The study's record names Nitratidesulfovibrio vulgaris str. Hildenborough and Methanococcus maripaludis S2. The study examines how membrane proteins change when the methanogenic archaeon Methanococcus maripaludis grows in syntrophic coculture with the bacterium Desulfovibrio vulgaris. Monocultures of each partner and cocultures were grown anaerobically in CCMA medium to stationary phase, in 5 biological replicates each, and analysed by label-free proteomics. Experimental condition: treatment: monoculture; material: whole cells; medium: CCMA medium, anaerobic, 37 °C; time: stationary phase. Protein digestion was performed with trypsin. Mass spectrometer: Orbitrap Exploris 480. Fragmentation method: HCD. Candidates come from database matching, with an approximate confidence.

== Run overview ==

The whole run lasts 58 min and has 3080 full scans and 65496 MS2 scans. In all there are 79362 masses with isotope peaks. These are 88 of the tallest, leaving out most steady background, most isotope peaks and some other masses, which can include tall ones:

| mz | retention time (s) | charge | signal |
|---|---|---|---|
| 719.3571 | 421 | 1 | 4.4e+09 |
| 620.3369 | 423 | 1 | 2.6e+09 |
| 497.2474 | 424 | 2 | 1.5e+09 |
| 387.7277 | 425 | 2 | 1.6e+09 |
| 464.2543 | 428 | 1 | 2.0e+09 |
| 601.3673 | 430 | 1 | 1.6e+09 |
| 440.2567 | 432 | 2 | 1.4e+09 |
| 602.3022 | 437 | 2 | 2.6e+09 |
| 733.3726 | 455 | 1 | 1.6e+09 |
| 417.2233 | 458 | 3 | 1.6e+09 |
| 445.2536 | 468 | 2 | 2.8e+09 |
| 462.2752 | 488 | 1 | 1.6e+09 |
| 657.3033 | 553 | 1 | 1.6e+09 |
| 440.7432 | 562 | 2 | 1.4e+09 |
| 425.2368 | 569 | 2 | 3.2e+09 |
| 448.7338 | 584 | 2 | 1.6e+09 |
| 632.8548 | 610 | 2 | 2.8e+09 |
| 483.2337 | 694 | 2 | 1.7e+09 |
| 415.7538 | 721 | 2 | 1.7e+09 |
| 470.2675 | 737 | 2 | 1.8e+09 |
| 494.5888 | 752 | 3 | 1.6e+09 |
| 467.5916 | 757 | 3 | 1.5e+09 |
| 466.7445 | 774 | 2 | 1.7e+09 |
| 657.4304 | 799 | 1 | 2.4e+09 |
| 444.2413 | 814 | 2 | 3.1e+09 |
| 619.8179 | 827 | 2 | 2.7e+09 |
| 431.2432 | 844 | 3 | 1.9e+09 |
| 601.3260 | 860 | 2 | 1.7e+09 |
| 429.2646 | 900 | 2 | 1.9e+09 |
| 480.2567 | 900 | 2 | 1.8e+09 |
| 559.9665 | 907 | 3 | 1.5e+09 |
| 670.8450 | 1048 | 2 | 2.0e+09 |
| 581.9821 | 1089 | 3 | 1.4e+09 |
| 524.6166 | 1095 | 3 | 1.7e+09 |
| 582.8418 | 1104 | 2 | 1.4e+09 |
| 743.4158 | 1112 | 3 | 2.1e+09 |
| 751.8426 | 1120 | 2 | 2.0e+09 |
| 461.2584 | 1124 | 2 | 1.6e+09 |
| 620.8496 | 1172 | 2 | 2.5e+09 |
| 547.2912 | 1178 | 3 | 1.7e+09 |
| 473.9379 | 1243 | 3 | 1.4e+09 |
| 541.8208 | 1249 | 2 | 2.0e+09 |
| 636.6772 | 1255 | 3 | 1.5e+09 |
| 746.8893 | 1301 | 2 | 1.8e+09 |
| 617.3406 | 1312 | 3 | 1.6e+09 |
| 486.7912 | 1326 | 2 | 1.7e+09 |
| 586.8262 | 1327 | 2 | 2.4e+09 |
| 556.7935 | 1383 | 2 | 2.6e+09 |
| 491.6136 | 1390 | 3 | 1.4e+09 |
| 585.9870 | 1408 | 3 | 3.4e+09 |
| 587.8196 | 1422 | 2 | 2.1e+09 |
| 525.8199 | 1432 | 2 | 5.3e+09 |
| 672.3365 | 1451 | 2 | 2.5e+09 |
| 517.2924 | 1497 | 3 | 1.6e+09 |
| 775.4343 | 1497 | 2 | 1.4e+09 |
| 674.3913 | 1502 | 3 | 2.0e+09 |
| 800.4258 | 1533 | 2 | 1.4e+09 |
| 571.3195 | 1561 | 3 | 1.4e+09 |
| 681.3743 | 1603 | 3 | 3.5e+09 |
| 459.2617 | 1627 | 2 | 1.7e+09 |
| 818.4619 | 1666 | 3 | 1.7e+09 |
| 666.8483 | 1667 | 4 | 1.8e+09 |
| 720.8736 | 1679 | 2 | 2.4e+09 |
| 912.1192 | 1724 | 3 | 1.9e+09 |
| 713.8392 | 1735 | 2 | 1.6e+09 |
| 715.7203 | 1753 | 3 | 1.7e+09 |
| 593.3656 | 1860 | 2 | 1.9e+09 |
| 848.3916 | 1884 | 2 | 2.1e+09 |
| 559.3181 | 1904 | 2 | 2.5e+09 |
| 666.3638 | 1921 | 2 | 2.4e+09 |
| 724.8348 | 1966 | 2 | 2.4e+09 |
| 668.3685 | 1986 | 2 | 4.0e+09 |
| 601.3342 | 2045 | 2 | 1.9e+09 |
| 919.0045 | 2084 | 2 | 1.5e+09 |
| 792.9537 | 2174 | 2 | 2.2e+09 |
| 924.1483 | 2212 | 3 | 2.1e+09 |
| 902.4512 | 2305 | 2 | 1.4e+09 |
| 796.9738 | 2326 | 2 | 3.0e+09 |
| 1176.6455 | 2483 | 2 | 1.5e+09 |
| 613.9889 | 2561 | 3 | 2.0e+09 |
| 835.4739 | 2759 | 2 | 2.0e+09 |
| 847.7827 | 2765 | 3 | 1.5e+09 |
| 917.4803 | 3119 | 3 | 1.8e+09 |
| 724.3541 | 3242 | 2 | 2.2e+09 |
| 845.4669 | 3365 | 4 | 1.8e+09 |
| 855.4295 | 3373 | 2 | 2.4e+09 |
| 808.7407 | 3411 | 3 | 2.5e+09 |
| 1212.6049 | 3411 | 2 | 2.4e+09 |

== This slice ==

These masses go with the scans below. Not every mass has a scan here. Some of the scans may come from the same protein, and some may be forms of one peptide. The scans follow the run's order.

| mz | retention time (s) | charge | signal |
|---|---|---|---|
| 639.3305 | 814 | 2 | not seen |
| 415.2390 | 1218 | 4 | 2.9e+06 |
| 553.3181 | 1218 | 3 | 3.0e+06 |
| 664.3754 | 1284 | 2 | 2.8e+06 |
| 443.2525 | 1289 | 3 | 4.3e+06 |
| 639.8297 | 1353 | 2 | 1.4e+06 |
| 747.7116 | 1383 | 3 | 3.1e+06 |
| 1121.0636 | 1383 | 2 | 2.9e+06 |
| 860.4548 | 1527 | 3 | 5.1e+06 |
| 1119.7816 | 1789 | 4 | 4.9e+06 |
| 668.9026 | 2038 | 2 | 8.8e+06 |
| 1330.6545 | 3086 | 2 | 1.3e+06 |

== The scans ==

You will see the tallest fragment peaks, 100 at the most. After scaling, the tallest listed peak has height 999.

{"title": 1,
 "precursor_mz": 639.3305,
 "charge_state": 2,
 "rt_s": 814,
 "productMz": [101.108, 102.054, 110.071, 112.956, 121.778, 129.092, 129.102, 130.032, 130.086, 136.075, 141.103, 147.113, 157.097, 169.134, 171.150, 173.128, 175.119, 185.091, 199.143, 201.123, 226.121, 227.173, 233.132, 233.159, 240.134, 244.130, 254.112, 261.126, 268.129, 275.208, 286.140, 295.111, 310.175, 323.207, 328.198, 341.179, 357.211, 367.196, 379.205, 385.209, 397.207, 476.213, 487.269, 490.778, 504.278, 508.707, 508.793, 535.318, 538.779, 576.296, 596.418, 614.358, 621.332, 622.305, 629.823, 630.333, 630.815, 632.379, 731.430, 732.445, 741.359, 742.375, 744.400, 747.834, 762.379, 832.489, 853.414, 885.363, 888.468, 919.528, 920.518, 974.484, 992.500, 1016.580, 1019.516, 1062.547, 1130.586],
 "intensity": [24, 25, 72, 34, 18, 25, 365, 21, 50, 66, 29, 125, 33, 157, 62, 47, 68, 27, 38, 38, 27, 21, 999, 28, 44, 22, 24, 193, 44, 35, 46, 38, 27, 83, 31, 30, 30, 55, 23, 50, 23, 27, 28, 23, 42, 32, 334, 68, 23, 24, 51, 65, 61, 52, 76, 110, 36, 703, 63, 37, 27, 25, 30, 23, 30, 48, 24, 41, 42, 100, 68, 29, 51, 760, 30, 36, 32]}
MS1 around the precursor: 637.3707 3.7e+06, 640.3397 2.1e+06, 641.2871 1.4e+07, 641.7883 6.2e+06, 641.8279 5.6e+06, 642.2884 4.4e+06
Assigned peaks: nothing assigned
Leading candidate: no peptide assigned

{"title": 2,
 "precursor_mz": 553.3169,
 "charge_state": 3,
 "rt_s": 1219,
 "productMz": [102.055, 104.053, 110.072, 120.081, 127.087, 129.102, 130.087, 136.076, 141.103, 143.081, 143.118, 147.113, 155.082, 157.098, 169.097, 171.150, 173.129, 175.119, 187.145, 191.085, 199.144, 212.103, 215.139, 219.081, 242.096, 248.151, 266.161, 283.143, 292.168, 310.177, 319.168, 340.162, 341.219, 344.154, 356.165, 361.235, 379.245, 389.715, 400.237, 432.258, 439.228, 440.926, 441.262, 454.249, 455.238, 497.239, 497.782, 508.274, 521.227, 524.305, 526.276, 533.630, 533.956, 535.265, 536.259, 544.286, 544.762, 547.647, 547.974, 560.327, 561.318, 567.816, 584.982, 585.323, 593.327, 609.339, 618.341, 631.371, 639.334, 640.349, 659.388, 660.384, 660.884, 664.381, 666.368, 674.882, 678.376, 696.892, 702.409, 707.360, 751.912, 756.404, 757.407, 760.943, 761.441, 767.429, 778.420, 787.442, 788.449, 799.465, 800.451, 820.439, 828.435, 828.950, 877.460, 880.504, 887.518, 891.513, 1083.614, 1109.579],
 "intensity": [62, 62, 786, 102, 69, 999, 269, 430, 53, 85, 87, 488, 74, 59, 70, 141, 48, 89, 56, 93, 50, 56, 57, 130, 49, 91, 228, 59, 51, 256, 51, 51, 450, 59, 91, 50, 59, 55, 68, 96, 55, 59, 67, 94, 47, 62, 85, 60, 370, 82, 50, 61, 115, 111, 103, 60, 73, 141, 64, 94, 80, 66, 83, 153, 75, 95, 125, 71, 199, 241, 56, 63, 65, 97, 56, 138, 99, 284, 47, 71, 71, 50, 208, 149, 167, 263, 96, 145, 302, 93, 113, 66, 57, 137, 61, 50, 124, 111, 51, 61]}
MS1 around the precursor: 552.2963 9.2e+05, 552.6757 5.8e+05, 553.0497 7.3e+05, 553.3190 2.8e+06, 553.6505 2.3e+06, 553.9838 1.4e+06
Assigned peaks: 147.113 (y1), 310.177 (y2), 524.305 (y4), 639.334 (y5), 767.429 (y6), 880.504 (y7), 497.782 (y8²⁺), 1109.579 (y9), 640.349 (y11²⁺), 696.892 (y12²⁺), 760.943 (y13²⁺), 266.161 (b2), 379.245 (b3), 664.381 (b6), 778.420 (b7), 389.715 (b7²⁺), 891.513 (b8), 567.816 (b10²⁺), 618.341 (b11²⁺), 674.882 (b12²⁺), 129.102 (y1-H2O), 130.087 (y1-NH3), 292.168 (y2-H2O), 248.151 (b2-H2O), 361.235 (b3-H2O), 609.339 (b11-H2O²⁺), 666.368 (b12-NH3²⁺), 187.145 (TI-CO internal), 215.139 (TI internal), 110.072 (imm. H), 136.076 (imm. Y), 761.441 (y13²⁺+i)
Leading candidate: HKIGIDNLKDTIYK
Reliability: very strong
Other contenders: none close
From: Ferrous iron transport protein B (feoB, Q6LZJ7)

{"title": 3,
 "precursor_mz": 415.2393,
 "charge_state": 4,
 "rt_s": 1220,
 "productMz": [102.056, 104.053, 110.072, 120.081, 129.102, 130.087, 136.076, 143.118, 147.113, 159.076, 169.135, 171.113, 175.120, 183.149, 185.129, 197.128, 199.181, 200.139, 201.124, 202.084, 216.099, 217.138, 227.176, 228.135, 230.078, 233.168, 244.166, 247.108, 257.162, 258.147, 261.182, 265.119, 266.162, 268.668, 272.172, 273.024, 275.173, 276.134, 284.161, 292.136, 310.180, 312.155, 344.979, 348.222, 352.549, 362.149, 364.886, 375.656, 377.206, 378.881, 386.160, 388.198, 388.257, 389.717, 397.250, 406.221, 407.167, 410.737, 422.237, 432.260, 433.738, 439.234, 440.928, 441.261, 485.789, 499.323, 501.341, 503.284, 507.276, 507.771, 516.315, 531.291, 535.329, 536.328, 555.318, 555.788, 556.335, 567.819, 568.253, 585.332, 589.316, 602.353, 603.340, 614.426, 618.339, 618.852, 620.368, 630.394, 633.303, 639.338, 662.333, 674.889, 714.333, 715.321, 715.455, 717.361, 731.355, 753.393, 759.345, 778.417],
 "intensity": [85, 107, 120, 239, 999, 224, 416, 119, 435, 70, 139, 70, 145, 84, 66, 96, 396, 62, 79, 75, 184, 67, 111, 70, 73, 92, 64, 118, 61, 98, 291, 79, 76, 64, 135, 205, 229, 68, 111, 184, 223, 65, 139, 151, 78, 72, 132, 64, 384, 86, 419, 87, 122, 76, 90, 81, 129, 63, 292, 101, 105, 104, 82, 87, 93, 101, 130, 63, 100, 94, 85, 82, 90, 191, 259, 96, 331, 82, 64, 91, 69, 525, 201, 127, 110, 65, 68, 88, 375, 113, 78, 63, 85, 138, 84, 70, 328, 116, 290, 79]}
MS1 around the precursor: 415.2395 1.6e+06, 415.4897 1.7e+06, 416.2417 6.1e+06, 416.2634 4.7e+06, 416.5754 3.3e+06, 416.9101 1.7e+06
Same neutral mass as scan 2, in a different charge state and at about the same time. The peaks in common include scan 2's b7, b7²⁺, b10²⁺, b11²⁺, b12²⁺, y1, y2 and y5.
Assigned peaks: 147.113 (y1), 310.180 (y2), 639.338 (y5), 266.162 (b2), 778.417 (b7), 389.717 (b7²⁺), 567.819 (b10²⁺), 378.881 (b10³⁺), 618.339 (b11²⁺), 674.889 (b12²⁺), 129.102 (y1-H2O), 130.087 (y1-NH3), 507.276 (y4-NH3), 410.737 (p-H2O⁴⁺), 110.072 (imm. H), 136.076 (imm. Y)
Leading candidate: HKIGIDNLKDTIYK
Reliability: very strong
Other contenders: none close
From: Ferrous iron transport protein B (feoB, Q6LZJ7)

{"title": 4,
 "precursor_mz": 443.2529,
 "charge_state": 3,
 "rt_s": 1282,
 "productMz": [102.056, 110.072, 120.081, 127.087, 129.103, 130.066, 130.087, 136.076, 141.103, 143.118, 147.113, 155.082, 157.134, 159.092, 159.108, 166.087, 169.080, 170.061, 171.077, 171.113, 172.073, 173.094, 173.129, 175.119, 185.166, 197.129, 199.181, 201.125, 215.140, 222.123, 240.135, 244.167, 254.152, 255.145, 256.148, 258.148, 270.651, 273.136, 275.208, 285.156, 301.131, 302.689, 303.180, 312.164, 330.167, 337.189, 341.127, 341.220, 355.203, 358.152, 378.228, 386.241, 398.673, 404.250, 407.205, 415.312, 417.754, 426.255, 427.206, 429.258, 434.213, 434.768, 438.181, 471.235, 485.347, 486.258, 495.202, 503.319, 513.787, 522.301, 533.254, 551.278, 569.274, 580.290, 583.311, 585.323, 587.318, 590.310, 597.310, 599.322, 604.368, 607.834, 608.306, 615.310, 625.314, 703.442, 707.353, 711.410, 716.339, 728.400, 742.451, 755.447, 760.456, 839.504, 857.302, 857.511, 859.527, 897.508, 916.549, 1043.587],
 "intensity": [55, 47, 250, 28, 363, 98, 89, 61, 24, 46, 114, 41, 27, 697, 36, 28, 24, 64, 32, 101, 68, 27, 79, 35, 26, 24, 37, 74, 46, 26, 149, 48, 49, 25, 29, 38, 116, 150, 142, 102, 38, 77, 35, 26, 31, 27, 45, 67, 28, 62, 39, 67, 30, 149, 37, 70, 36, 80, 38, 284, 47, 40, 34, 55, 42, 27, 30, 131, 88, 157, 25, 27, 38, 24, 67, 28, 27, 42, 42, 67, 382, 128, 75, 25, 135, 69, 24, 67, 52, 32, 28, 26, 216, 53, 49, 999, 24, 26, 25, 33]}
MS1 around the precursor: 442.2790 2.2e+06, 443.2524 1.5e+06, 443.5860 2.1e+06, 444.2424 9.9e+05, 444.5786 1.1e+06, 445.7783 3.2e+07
Assigned peaks: 147.113 (y1), 275.208 (y2), 404.250 (y3), 503.319 (y4), 604.368 (y5), 302.689 (y5²⁺), 703.442 (y6), 760.456 (y7), 857.511 (y8), 429.258 (y8²⁺), 1043.587 (y9), 522.301 (y9²⁺), 607.834 (y11²⁺), 171.113 (b2), 285.156 (b3), 471.235 (b4), 625.314 (b6), 129.103 (y1-H2O), 130.087 (y1-NH3), 386.241 (y3-H2O), 742.451 (y7-H2O), 839.504 (y8-H2O), 513.787 (y9-NH3²⁺), 599.322 (y11-NH3²⁺), 707.353 (b7-NH3), 143.118 (a2), 127.087 (PG-CO internal), 155.082 (PG internal), 172.073 (GN internal), 173.129 (VT-CO internal), 201.125 (VT internal), 254.152 (PGV internal), 273.136 (NW-CO internal), 301.131 (NW internal), 330.167 (TVE internal), 358.152 (GNW internal), 583.311 (PGVTVE internal), 102.056 (imm. E), 159.092 (imm. W)
Leading candidate: IGNWPGVTVEKK
Reliability: very strong
Other contenders: none close
From: Ferrous iron transport protein B (feoB, Q6LZJ7)

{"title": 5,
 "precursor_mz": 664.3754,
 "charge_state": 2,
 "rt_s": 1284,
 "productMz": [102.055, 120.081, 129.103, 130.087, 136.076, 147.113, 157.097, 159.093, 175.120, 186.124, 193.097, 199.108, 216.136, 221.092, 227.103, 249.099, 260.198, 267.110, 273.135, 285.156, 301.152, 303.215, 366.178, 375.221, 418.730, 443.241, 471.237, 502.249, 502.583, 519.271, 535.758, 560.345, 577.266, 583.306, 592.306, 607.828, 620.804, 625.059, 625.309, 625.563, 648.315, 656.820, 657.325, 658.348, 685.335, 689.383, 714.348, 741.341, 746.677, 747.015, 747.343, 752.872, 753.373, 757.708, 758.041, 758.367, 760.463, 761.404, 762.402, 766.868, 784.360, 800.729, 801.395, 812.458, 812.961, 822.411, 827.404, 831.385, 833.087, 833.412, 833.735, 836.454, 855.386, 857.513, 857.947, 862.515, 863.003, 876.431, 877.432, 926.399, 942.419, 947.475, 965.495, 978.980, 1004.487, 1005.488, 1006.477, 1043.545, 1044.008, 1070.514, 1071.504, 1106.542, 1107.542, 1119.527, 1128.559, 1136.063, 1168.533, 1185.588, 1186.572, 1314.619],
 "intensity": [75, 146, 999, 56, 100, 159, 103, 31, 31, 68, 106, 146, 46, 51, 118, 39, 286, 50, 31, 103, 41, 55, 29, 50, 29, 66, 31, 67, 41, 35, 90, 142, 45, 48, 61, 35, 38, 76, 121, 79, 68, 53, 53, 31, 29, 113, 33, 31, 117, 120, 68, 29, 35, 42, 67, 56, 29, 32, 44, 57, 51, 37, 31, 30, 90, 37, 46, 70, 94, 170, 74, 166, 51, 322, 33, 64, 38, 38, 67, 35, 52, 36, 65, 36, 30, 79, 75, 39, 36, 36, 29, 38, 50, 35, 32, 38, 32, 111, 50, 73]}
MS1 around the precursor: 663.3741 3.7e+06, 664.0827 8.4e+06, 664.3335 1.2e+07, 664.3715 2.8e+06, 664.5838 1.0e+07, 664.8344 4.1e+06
The same neutral mass as scan 4, at another charge and at about the same time. Shared peaks include that scan's b3, b4, b6, y1, y7, y8 and y11²⁺.
Assigned peaks: 147.113 (y1), 760.463 (y7), 857.513 (y8), 607.828 (y11²⁺), 285.156 (b3), 471.237 (b4), 625.309 (b6), 129.103 (y1-H2O), 130.087 (y1-NH3), 443.241 (a4), 102.055 (imm. E), 159.093 (imm. W)
Leading candidate: IGNWPGVTVEKK
Reliability: strong
Other contenders: none close
From: Ferrous iron transport protein B (feoB, Q6LZJ7)
Probably co-isolated: GVPEGKENEASKIEGYEFEGKDLK/4 at m/z 664.08, with 157.097 (b2), 260.198 (y2), 560.345 (y5), 689.383 (y6), 836.454 (y7), 965.495 (y8), 1128.559 (y9), 1185.588 (y10), 1314.619 (y11)

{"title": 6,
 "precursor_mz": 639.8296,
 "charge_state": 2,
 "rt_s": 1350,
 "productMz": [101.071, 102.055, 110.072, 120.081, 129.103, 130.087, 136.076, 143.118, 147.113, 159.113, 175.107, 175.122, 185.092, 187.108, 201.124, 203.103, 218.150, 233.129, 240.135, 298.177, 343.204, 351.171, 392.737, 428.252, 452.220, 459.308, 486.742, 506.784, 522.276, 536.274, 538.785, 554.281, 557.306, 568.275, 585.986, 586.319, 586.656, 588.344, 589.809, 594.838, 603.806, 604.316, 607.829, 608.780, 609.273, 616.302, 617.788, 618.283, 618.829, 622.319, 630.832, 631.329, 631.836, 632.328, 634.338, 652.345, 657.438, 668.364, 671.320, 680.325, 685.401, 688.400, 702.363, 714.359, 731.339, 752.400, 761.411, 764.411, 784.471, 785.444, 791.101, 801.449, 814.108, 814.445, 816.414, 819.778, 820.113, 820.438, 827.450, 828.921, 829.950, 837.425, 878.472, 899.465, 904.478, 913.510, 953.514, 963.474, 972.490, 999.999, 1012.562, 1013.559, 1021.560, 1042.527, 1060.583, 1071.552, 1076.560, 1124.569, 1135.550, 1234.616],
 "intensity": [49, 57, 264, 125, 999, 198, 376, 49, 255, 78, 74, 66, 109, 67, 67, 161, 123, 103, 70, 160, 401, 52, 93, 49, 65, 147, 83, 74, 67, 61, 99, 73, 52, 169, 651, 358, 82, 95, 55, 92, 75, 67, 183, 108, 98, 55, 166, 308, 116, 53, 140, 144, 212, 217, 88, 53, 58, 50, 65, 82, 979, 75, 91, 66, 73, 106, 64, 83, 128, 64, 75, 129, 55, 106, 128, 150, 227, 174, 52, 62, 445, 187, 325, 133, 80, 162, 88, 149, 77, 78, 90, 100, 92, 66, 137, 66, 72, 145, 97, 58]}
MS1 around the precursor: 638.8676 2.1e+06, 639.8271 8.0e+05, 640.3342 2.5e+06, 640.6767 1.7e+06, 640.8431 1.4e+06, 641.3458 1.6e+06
Assigned peaks: 147.113 (y1), 351.171 (y3), 452.220 (y4), 702.363 (y6), 816.414 (y7), 963.474 (y8), 1076.560 (y9), 538.785 (y9²⁺), 203.103 (b2), 714.359 (b6), 827.450 (b7), 129.103 (y1-H2O), 130.087 (y1-NH3), 1012.562 (y9-CH4SO), 506.784 (y9-CH4SO²⁺), 185.092 (b2-H2O), 298.177 (b3-H2O), 175.107 (a2), 607.829 (p-CH4SO²⁺), 630.832 (p-H2O²⁺), 110.072 (imm. H), 120.081 (imm. F), 631.329 (p-H2O²⁺+i), 631.836 (p-H2O²⁺+2i), 1013.559 (y9-CH4SO+i)
Leading candidate: TTLFNHLTGM[Oxidation]K
Reliability: very strong
Other contenders: none close
From: Ferrous iron transport protein B (feoB, Q6LZJ7)

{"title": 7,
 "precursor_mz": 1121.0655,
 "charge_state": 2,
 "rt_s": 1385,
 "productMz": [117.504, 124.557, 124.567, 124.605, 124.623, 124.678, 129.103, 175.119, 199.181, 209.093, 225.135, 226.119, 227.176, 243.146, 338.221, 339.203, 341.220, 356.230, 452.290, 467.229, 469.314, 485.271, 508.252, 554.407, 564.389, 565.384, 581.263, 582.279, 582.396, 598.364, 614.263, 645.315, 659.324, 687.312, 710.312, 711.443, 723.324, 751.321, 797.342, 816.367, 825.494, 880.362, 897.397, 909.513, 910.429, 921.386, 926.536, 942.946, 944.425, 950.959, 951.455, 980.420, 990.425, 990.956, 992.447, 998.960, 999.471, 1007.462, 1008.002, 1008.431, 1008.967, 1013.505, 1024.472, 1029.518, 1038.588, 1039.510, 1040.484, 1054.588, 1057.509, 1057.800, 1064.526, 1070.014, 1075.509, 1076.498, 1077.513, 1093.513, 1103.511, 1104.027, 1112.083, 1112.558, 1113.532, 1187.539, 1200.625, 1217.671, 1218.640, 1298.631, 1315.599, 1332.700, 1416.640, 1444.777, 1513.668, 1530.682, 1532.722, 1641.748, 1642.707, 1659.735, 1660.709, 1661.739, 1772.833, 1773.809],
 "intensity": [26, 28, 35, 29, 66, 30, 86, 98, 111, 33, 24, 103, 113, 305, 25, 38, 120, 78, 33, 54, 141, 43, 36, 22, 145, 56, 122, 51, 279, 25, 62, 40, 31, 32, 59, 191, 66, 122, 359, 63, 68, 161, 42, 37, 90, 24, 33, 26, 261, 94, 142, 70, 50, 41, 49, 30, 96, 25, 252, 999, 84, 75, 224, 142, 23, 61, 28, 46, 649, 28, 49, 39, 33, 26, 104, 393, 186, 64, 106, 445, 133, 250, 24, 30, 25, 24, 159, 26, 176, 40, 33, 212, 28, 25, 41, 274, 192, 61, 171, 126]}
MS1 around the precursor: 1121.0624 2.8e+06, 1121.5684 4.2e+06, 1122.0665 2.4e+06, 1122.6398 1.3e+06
Assigned peaks: 175.119 (y1), 467.229 (y3), 581.263 (y4), 710.312 (y5), 797.342 (y6), 910.429 (y7), 1024.472 (y8), 1187.539 (y9), 1315.599 (y10), 1416.640 (y11), 1530.682 (y12), 1659.735 (y13), 1772.833 (y14), 950.959 (y15²⁺), 1064.526 (y17²⁺), 227.176 (b2), 341.220 (b3), 469.314 (b4), 582.396 (b5), 711.443 (b6), 825.494 (b7), 926.536 (b8), 1054.588 (b9), 1217.671 (b10), 1444.777 (b12), 1007.462 (y8-NH3), 1513.668 (y12-NH3), 1642.707 (y13-NH3), 998.960 (y16-H2O²⁺), 999.471 (y16-NH3²⁺), 452.290 (b4-NH3), 564.389 (b5-H2O), 909.513 (b8-NH3), 1200.625 (b10-NH3), 199.181 (a2), 554.407 (a5), 1112.558 (p-NH3²⁺), 243.146 (NK internal), 356.230 (INK internal), 485.271 (NKLE internal), 951.455 (y15²⁺+i)
Leading candidate: IINKLENTQYNISENYER
Reliability: very strong
Other contenders: none close
From: Ferrous iron transport protein B (feoB, Q6LZJ7)

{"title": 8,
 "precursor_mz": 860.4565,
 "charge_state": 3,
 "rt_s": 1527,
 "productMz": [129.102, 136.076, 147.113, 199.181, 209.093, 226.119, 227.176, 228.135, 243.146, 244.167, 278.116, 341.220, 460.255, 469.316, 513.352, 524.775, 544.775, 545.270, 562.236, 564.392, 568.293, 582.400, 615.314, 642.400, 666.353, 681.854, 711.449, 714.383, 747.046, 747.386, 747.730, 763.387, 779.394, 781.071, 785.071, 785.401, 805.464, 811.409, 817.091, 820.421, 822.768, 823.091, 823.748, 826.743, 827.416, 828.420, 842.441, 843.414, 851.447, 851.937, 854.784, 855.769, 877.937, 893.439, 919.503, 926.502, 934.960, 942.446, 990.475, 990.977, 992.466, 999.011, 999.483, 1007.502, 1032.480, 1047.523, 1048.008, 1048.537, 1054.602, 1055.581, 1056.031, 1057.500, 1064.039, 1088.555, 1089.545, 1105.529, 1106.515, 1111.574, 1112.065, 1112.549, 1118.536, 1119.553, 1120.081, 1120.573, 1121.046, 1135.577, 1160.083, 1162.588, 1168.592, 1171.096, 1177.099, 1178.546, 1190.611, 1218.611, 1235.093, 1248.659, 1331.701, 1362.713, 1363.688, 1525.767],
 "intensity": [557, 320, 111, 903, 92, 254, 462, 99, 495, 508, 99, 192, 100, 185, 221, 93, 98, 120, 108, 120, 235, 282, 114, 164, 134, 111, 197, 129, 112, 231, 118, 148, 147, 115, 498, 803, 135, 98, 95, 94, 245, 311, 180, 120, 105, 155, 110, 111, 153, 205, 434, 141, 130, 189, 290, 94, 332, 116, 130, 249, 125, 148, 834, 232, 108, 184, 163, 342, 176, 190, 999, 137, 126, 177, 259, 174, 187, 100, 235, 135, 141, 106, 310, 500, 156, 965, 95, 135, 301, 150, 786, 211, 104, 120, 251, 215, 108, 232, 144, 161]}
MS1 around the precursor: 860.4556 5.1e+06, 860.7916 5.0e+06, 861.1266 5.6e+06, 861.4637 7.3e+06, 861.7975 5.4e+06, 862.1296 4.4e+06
Compared with scan 7, this peptide measures about 338.23 Da heavier. Shared peaks include scan 7's b2, b3, b4, b5, b6 and b9. Shifted by that mass: scan 7's y1 to 513.352 (y4 here), y3 to 805.464 (y6 here), y4 to 919.503 (y7 here), y5 to 1048.537 (y8 here), y6 to 1135.577 (y9 here).
Assigned peaks: 147.113 (y1), 244.167 (y2), 513.352 (y4), 642.400 (y5), 805.464 (y6), 919.503 (y7), 460.255 (y7²⁺), 1048.537 (y8), 524.775 (y8²⁺), 1135.577 (y9), 568.293 (y9²⁺), 1248.659 (y10), 1362.713 (y11), 681.854 (y11²⁺), 1525.767 (y12), 763.387 (y12²⁺), 827.416 (y13²⁺), 877.937 (y14²⁺), 934.960 (y15²⁺), 999.483 (y16²⁺), 1056.031 (y17²⁺), 1120.081 (y18²⁺), 1177.099 (y19²⁺), 785.071 (y19³⁺), 227.176 (b2), 341.220 (b3), 469.316 (b4), 582.400 (b5), 711.449 (b6), 1054.602 (b9), 1331.701 (b11), 666.353 (b11²⁺), 1112.065 (b18²⁺), 1168.592 (b19²⁺), 129.102 (y1-H2O), 1118.536 (y9-NH3), 990.475 (y16-H2O²⁺), 990.977 (y16-NH3²⁺), 1047.523 (y17-NH3²⁺), 1111.574 (y18-NH3²⁺), 564.392 (b5-H2O), 714.383 (b12-NH3²⁺), 1160.083 (b19-NH3²⁺), 199.181 (a2), 854.784 (p-NH3³⁺), 228.135 (IN internal), 243.146 (NK internal), 278.116 (YN internal), 136.076 (imm. Y), 785.401 (y19³⁺+i), 1120.573 (y18²⁺+i)
Leading candidate: IINKLENTQYNISENYERLPK
Reliability: very strong
Other contenders: none close
From: Ferrous iron transport protein B (feoB, Q6LZJ7)

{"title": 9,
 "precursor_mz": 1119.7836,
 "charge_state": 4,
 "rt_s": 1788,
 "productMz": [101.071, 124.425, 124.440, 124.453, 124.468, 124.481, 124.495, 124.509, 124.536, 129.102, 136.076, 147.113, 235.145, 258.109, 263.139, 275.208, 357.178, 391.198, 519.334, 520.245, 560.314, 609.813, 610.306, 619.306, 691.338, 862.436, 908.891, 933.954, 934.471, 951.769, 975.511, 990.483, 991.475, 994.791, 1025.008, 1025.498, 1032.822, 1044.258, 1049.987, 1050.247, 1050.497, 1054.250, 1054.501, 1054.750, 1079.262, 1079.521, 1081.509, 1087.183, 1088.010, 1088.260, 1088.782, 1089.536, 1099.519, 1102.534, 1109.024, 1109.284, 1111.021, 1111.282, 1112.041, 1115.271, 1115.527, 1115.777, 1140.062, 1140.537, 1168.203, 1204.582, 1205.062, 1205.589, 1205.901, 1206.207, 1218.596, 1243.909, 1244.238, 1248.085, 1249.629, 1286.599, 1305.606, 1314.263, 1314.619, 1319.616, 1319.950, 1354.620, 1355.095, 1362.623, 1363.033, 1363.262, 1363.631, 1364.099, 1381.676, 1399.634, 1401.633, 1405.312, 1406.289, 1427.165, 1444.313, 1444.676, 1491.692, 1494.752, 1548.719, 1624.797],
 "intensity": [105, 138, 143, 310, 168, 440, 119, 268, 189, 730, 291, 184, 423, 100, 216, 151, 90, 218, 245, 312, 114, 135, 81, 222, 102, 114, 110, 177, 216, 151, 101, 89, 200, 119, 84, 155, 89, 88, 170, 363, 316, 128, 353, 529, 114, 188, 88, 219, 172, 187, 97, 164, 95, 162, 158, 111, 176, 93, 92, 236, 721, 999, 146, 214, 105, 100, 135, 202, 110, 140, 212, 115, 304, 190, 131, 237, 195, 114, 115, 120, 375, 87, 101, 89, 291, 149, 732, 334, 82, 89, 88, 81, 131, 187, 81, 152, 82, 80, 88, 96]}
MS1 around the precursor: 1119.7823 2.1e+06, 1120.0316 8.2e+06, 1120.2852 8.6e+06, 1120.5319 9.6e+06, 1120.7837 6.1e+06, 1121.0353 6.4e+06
Assigned peaks: nothing assigned
Leading candidate: not identified

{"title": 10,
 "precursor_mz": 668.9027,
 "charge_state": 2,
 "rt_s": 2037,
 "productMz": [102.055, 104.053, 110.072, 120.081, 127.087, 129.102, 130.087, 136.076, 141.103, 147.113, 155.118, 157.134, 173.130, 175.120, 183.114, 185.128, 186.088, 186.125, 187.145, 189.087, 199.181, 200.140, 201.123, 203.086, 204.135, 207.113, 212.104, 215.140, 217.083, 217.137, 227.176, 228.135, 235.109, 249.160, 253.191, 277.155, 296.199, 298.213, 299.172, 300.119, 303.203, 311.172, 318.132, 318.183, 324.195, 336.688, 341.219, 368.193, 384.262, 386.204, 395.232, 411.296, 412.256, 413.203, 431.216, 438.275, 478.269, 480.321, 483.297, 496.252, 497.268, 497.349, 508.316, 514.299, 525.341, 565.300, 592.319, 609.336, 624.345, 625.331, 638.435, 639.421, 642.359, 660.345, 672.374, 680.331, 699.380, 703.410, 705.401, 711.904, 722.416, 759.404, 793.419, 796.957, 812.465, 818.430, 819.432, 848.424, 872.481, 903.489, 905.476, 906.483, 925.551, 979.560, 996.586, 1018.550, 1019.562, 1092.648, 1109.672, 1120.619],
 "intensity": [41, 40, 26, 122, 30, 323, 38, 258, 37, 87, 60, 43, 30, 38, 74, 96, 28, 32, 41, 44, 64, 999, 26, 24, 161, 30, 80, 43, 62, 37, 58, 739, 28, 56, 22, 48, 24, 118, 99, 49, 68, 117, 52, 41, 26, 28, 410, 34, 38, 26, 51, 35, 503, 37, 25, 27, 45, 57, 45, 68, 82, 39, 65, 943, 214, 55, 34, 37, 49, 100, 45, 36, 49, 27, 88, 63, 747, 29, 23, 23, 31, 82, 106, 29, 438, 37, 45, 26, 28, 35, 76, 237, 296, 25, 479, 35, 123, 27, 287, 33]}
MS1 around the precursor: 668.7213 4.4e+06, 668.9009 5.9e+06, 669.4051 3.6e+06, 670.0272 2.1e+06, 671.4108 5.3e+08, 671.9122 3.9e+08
Assigned peaks: 147.113 (y1), 204.135 (y2), 303.203 (y3), 514.299 (y5), 642.359 (y6), 699.380 (y7), 812.465 (y8), 925.551 (y9), 996.586 (y10), 1109.672 (y11), 228.135 (b2), 341.219 (b3), 412.256 (b4), 525.341 (b5), 129.102 (y1-H2O), 130.087 (y1-NH3), 186.125 (y2-H2O), 497.268 (y5-NH3), 625.331 (y6-NH3), 979.560 (y10-NH3), 1092.648 (y11-NH3), 324.195 (b3-NH3), 395.232 (b4-NH3), 508.316 (b5-NH3), 200.140 (a2), 384.262 (a4), 497.349 (a5), 157.134 (IA-CO internal), 185.128 (IA internal), 186.088 (GQ internal), 199.181 (II-CO internal), 212.104 (PN internal), 227.176 (II internal), 298.213 (IIA internal), 299.172 (LGQ internal), 311.172 (PNV internal), 368.193 (PNVG internal), 411.296 (IIAL internal)
Leading candidate: NIIALLGQPNVGK
Reliability: very strong
Other contenders: none close
From: Ferrous iron transport protein B (feoB, Q6LZJ7)
Probably co-isolated: FGILSDVVQTTR/2 at m/z 668.37, with 175.120 (y1), 318.183 (b3), 703.410 (y6), 905.476 (y8), 1018.550 (y9)

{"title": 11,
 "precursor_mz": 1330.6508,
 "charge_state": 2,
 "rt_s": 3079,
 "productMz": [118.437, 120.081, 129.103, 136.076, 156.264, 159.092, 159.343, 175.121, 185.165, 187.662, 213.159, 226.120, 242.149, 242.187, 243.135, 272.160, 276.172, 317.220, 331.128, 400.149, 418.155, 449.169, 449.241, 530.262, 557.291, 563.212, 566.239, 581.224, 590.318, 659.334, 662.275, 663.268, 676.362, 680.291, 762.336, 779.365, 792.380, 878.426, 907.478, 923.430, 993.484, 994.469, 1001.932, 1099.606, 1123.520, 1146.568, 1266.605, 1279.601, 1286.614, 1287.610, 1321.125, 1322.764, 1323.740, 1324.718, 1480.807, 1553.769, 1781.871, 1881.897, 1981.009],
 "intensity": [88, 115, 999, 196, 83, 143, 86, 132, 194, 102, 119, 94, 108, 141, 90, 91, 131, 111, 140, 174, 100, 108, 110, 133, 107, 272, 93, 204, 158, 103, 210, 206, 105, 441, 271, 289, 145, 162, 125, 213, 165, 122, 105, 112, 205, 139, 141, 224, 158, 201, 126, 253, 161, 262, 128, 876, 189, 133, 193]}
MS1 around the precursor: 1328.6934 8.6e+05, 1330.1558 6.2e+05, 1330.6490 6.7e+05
Assigned peaks: 590.318 (y5), 792.380 (y7), 923.430 (y8), 1123.520 (y10), 1286.614 (y11), 1553.769 (y14), 1781.871 (y16), 331.128 (b3), 418.155 (b4), 581.224 (b5), 680.291 (b6), 779.365 (b7), 878.426 (b8), 129.103 (y1-H2O), 400.149 (b4-H2O), 563.212 (b5-H2O), 662.275 (b6-H2O), 663.268 (b6-NH3), 762.336 (b7-NH3), 1321.125 (p-H2O²⁺), 449.241 (SYVV internal), 136.076 (imm. Y), 1287.610 (y11+i)
Leading candidate: NSESYVVVDLPGIYSLMSDSIDQK isolated at M+1
Reliability: very strong
Other contenders: none close
From: Ferrous iron transport protein B (feoB, Q6LZJ7)

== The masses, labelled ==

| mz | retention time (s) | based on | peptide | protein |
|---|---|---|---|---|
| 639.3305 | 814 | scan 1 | not assigned | - |
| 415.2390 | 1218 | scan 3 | HKIGIDNLKDTIYK | feoB |
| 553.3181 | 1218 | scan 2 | HKIGIDNLKDTIYK | feoB |
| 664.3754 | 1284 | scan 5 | IGNWPGVTVEKK | feoB |
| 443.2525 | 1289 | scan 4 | IGNWPGVTVEKK | feoB |
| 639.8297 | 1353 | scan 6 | TTLFNHLTGM[Oxidation]K | feoB |
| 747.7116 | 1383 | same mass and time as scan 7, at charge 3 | IINKLENTQYNISENYER | feoB |
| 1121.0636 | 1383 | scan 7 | IINKLENTQYNISENYER | feoB |
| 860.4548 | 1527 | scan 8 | IINKLENTQYNISENYERLPK | feoB |
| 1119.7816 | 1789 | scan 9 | not assigned | - |
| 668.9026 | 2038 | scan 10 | NIIALLGQPNVGK | feoB |
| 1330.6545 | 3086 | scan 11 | NSESYVVVDLPGIYSLMSDSIDQK isolated at M+1 | feoB |

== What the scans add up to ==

- Scans 2, 3, 4, 5, 6, 7, 8, 10 and 11: 7 peptides of Ferrous iron transport protein B (feoB, Q6LZJ7). These scans cover residues 5-28, 31-42, 49-72, 149-162 and 184-204 of its 647 residues.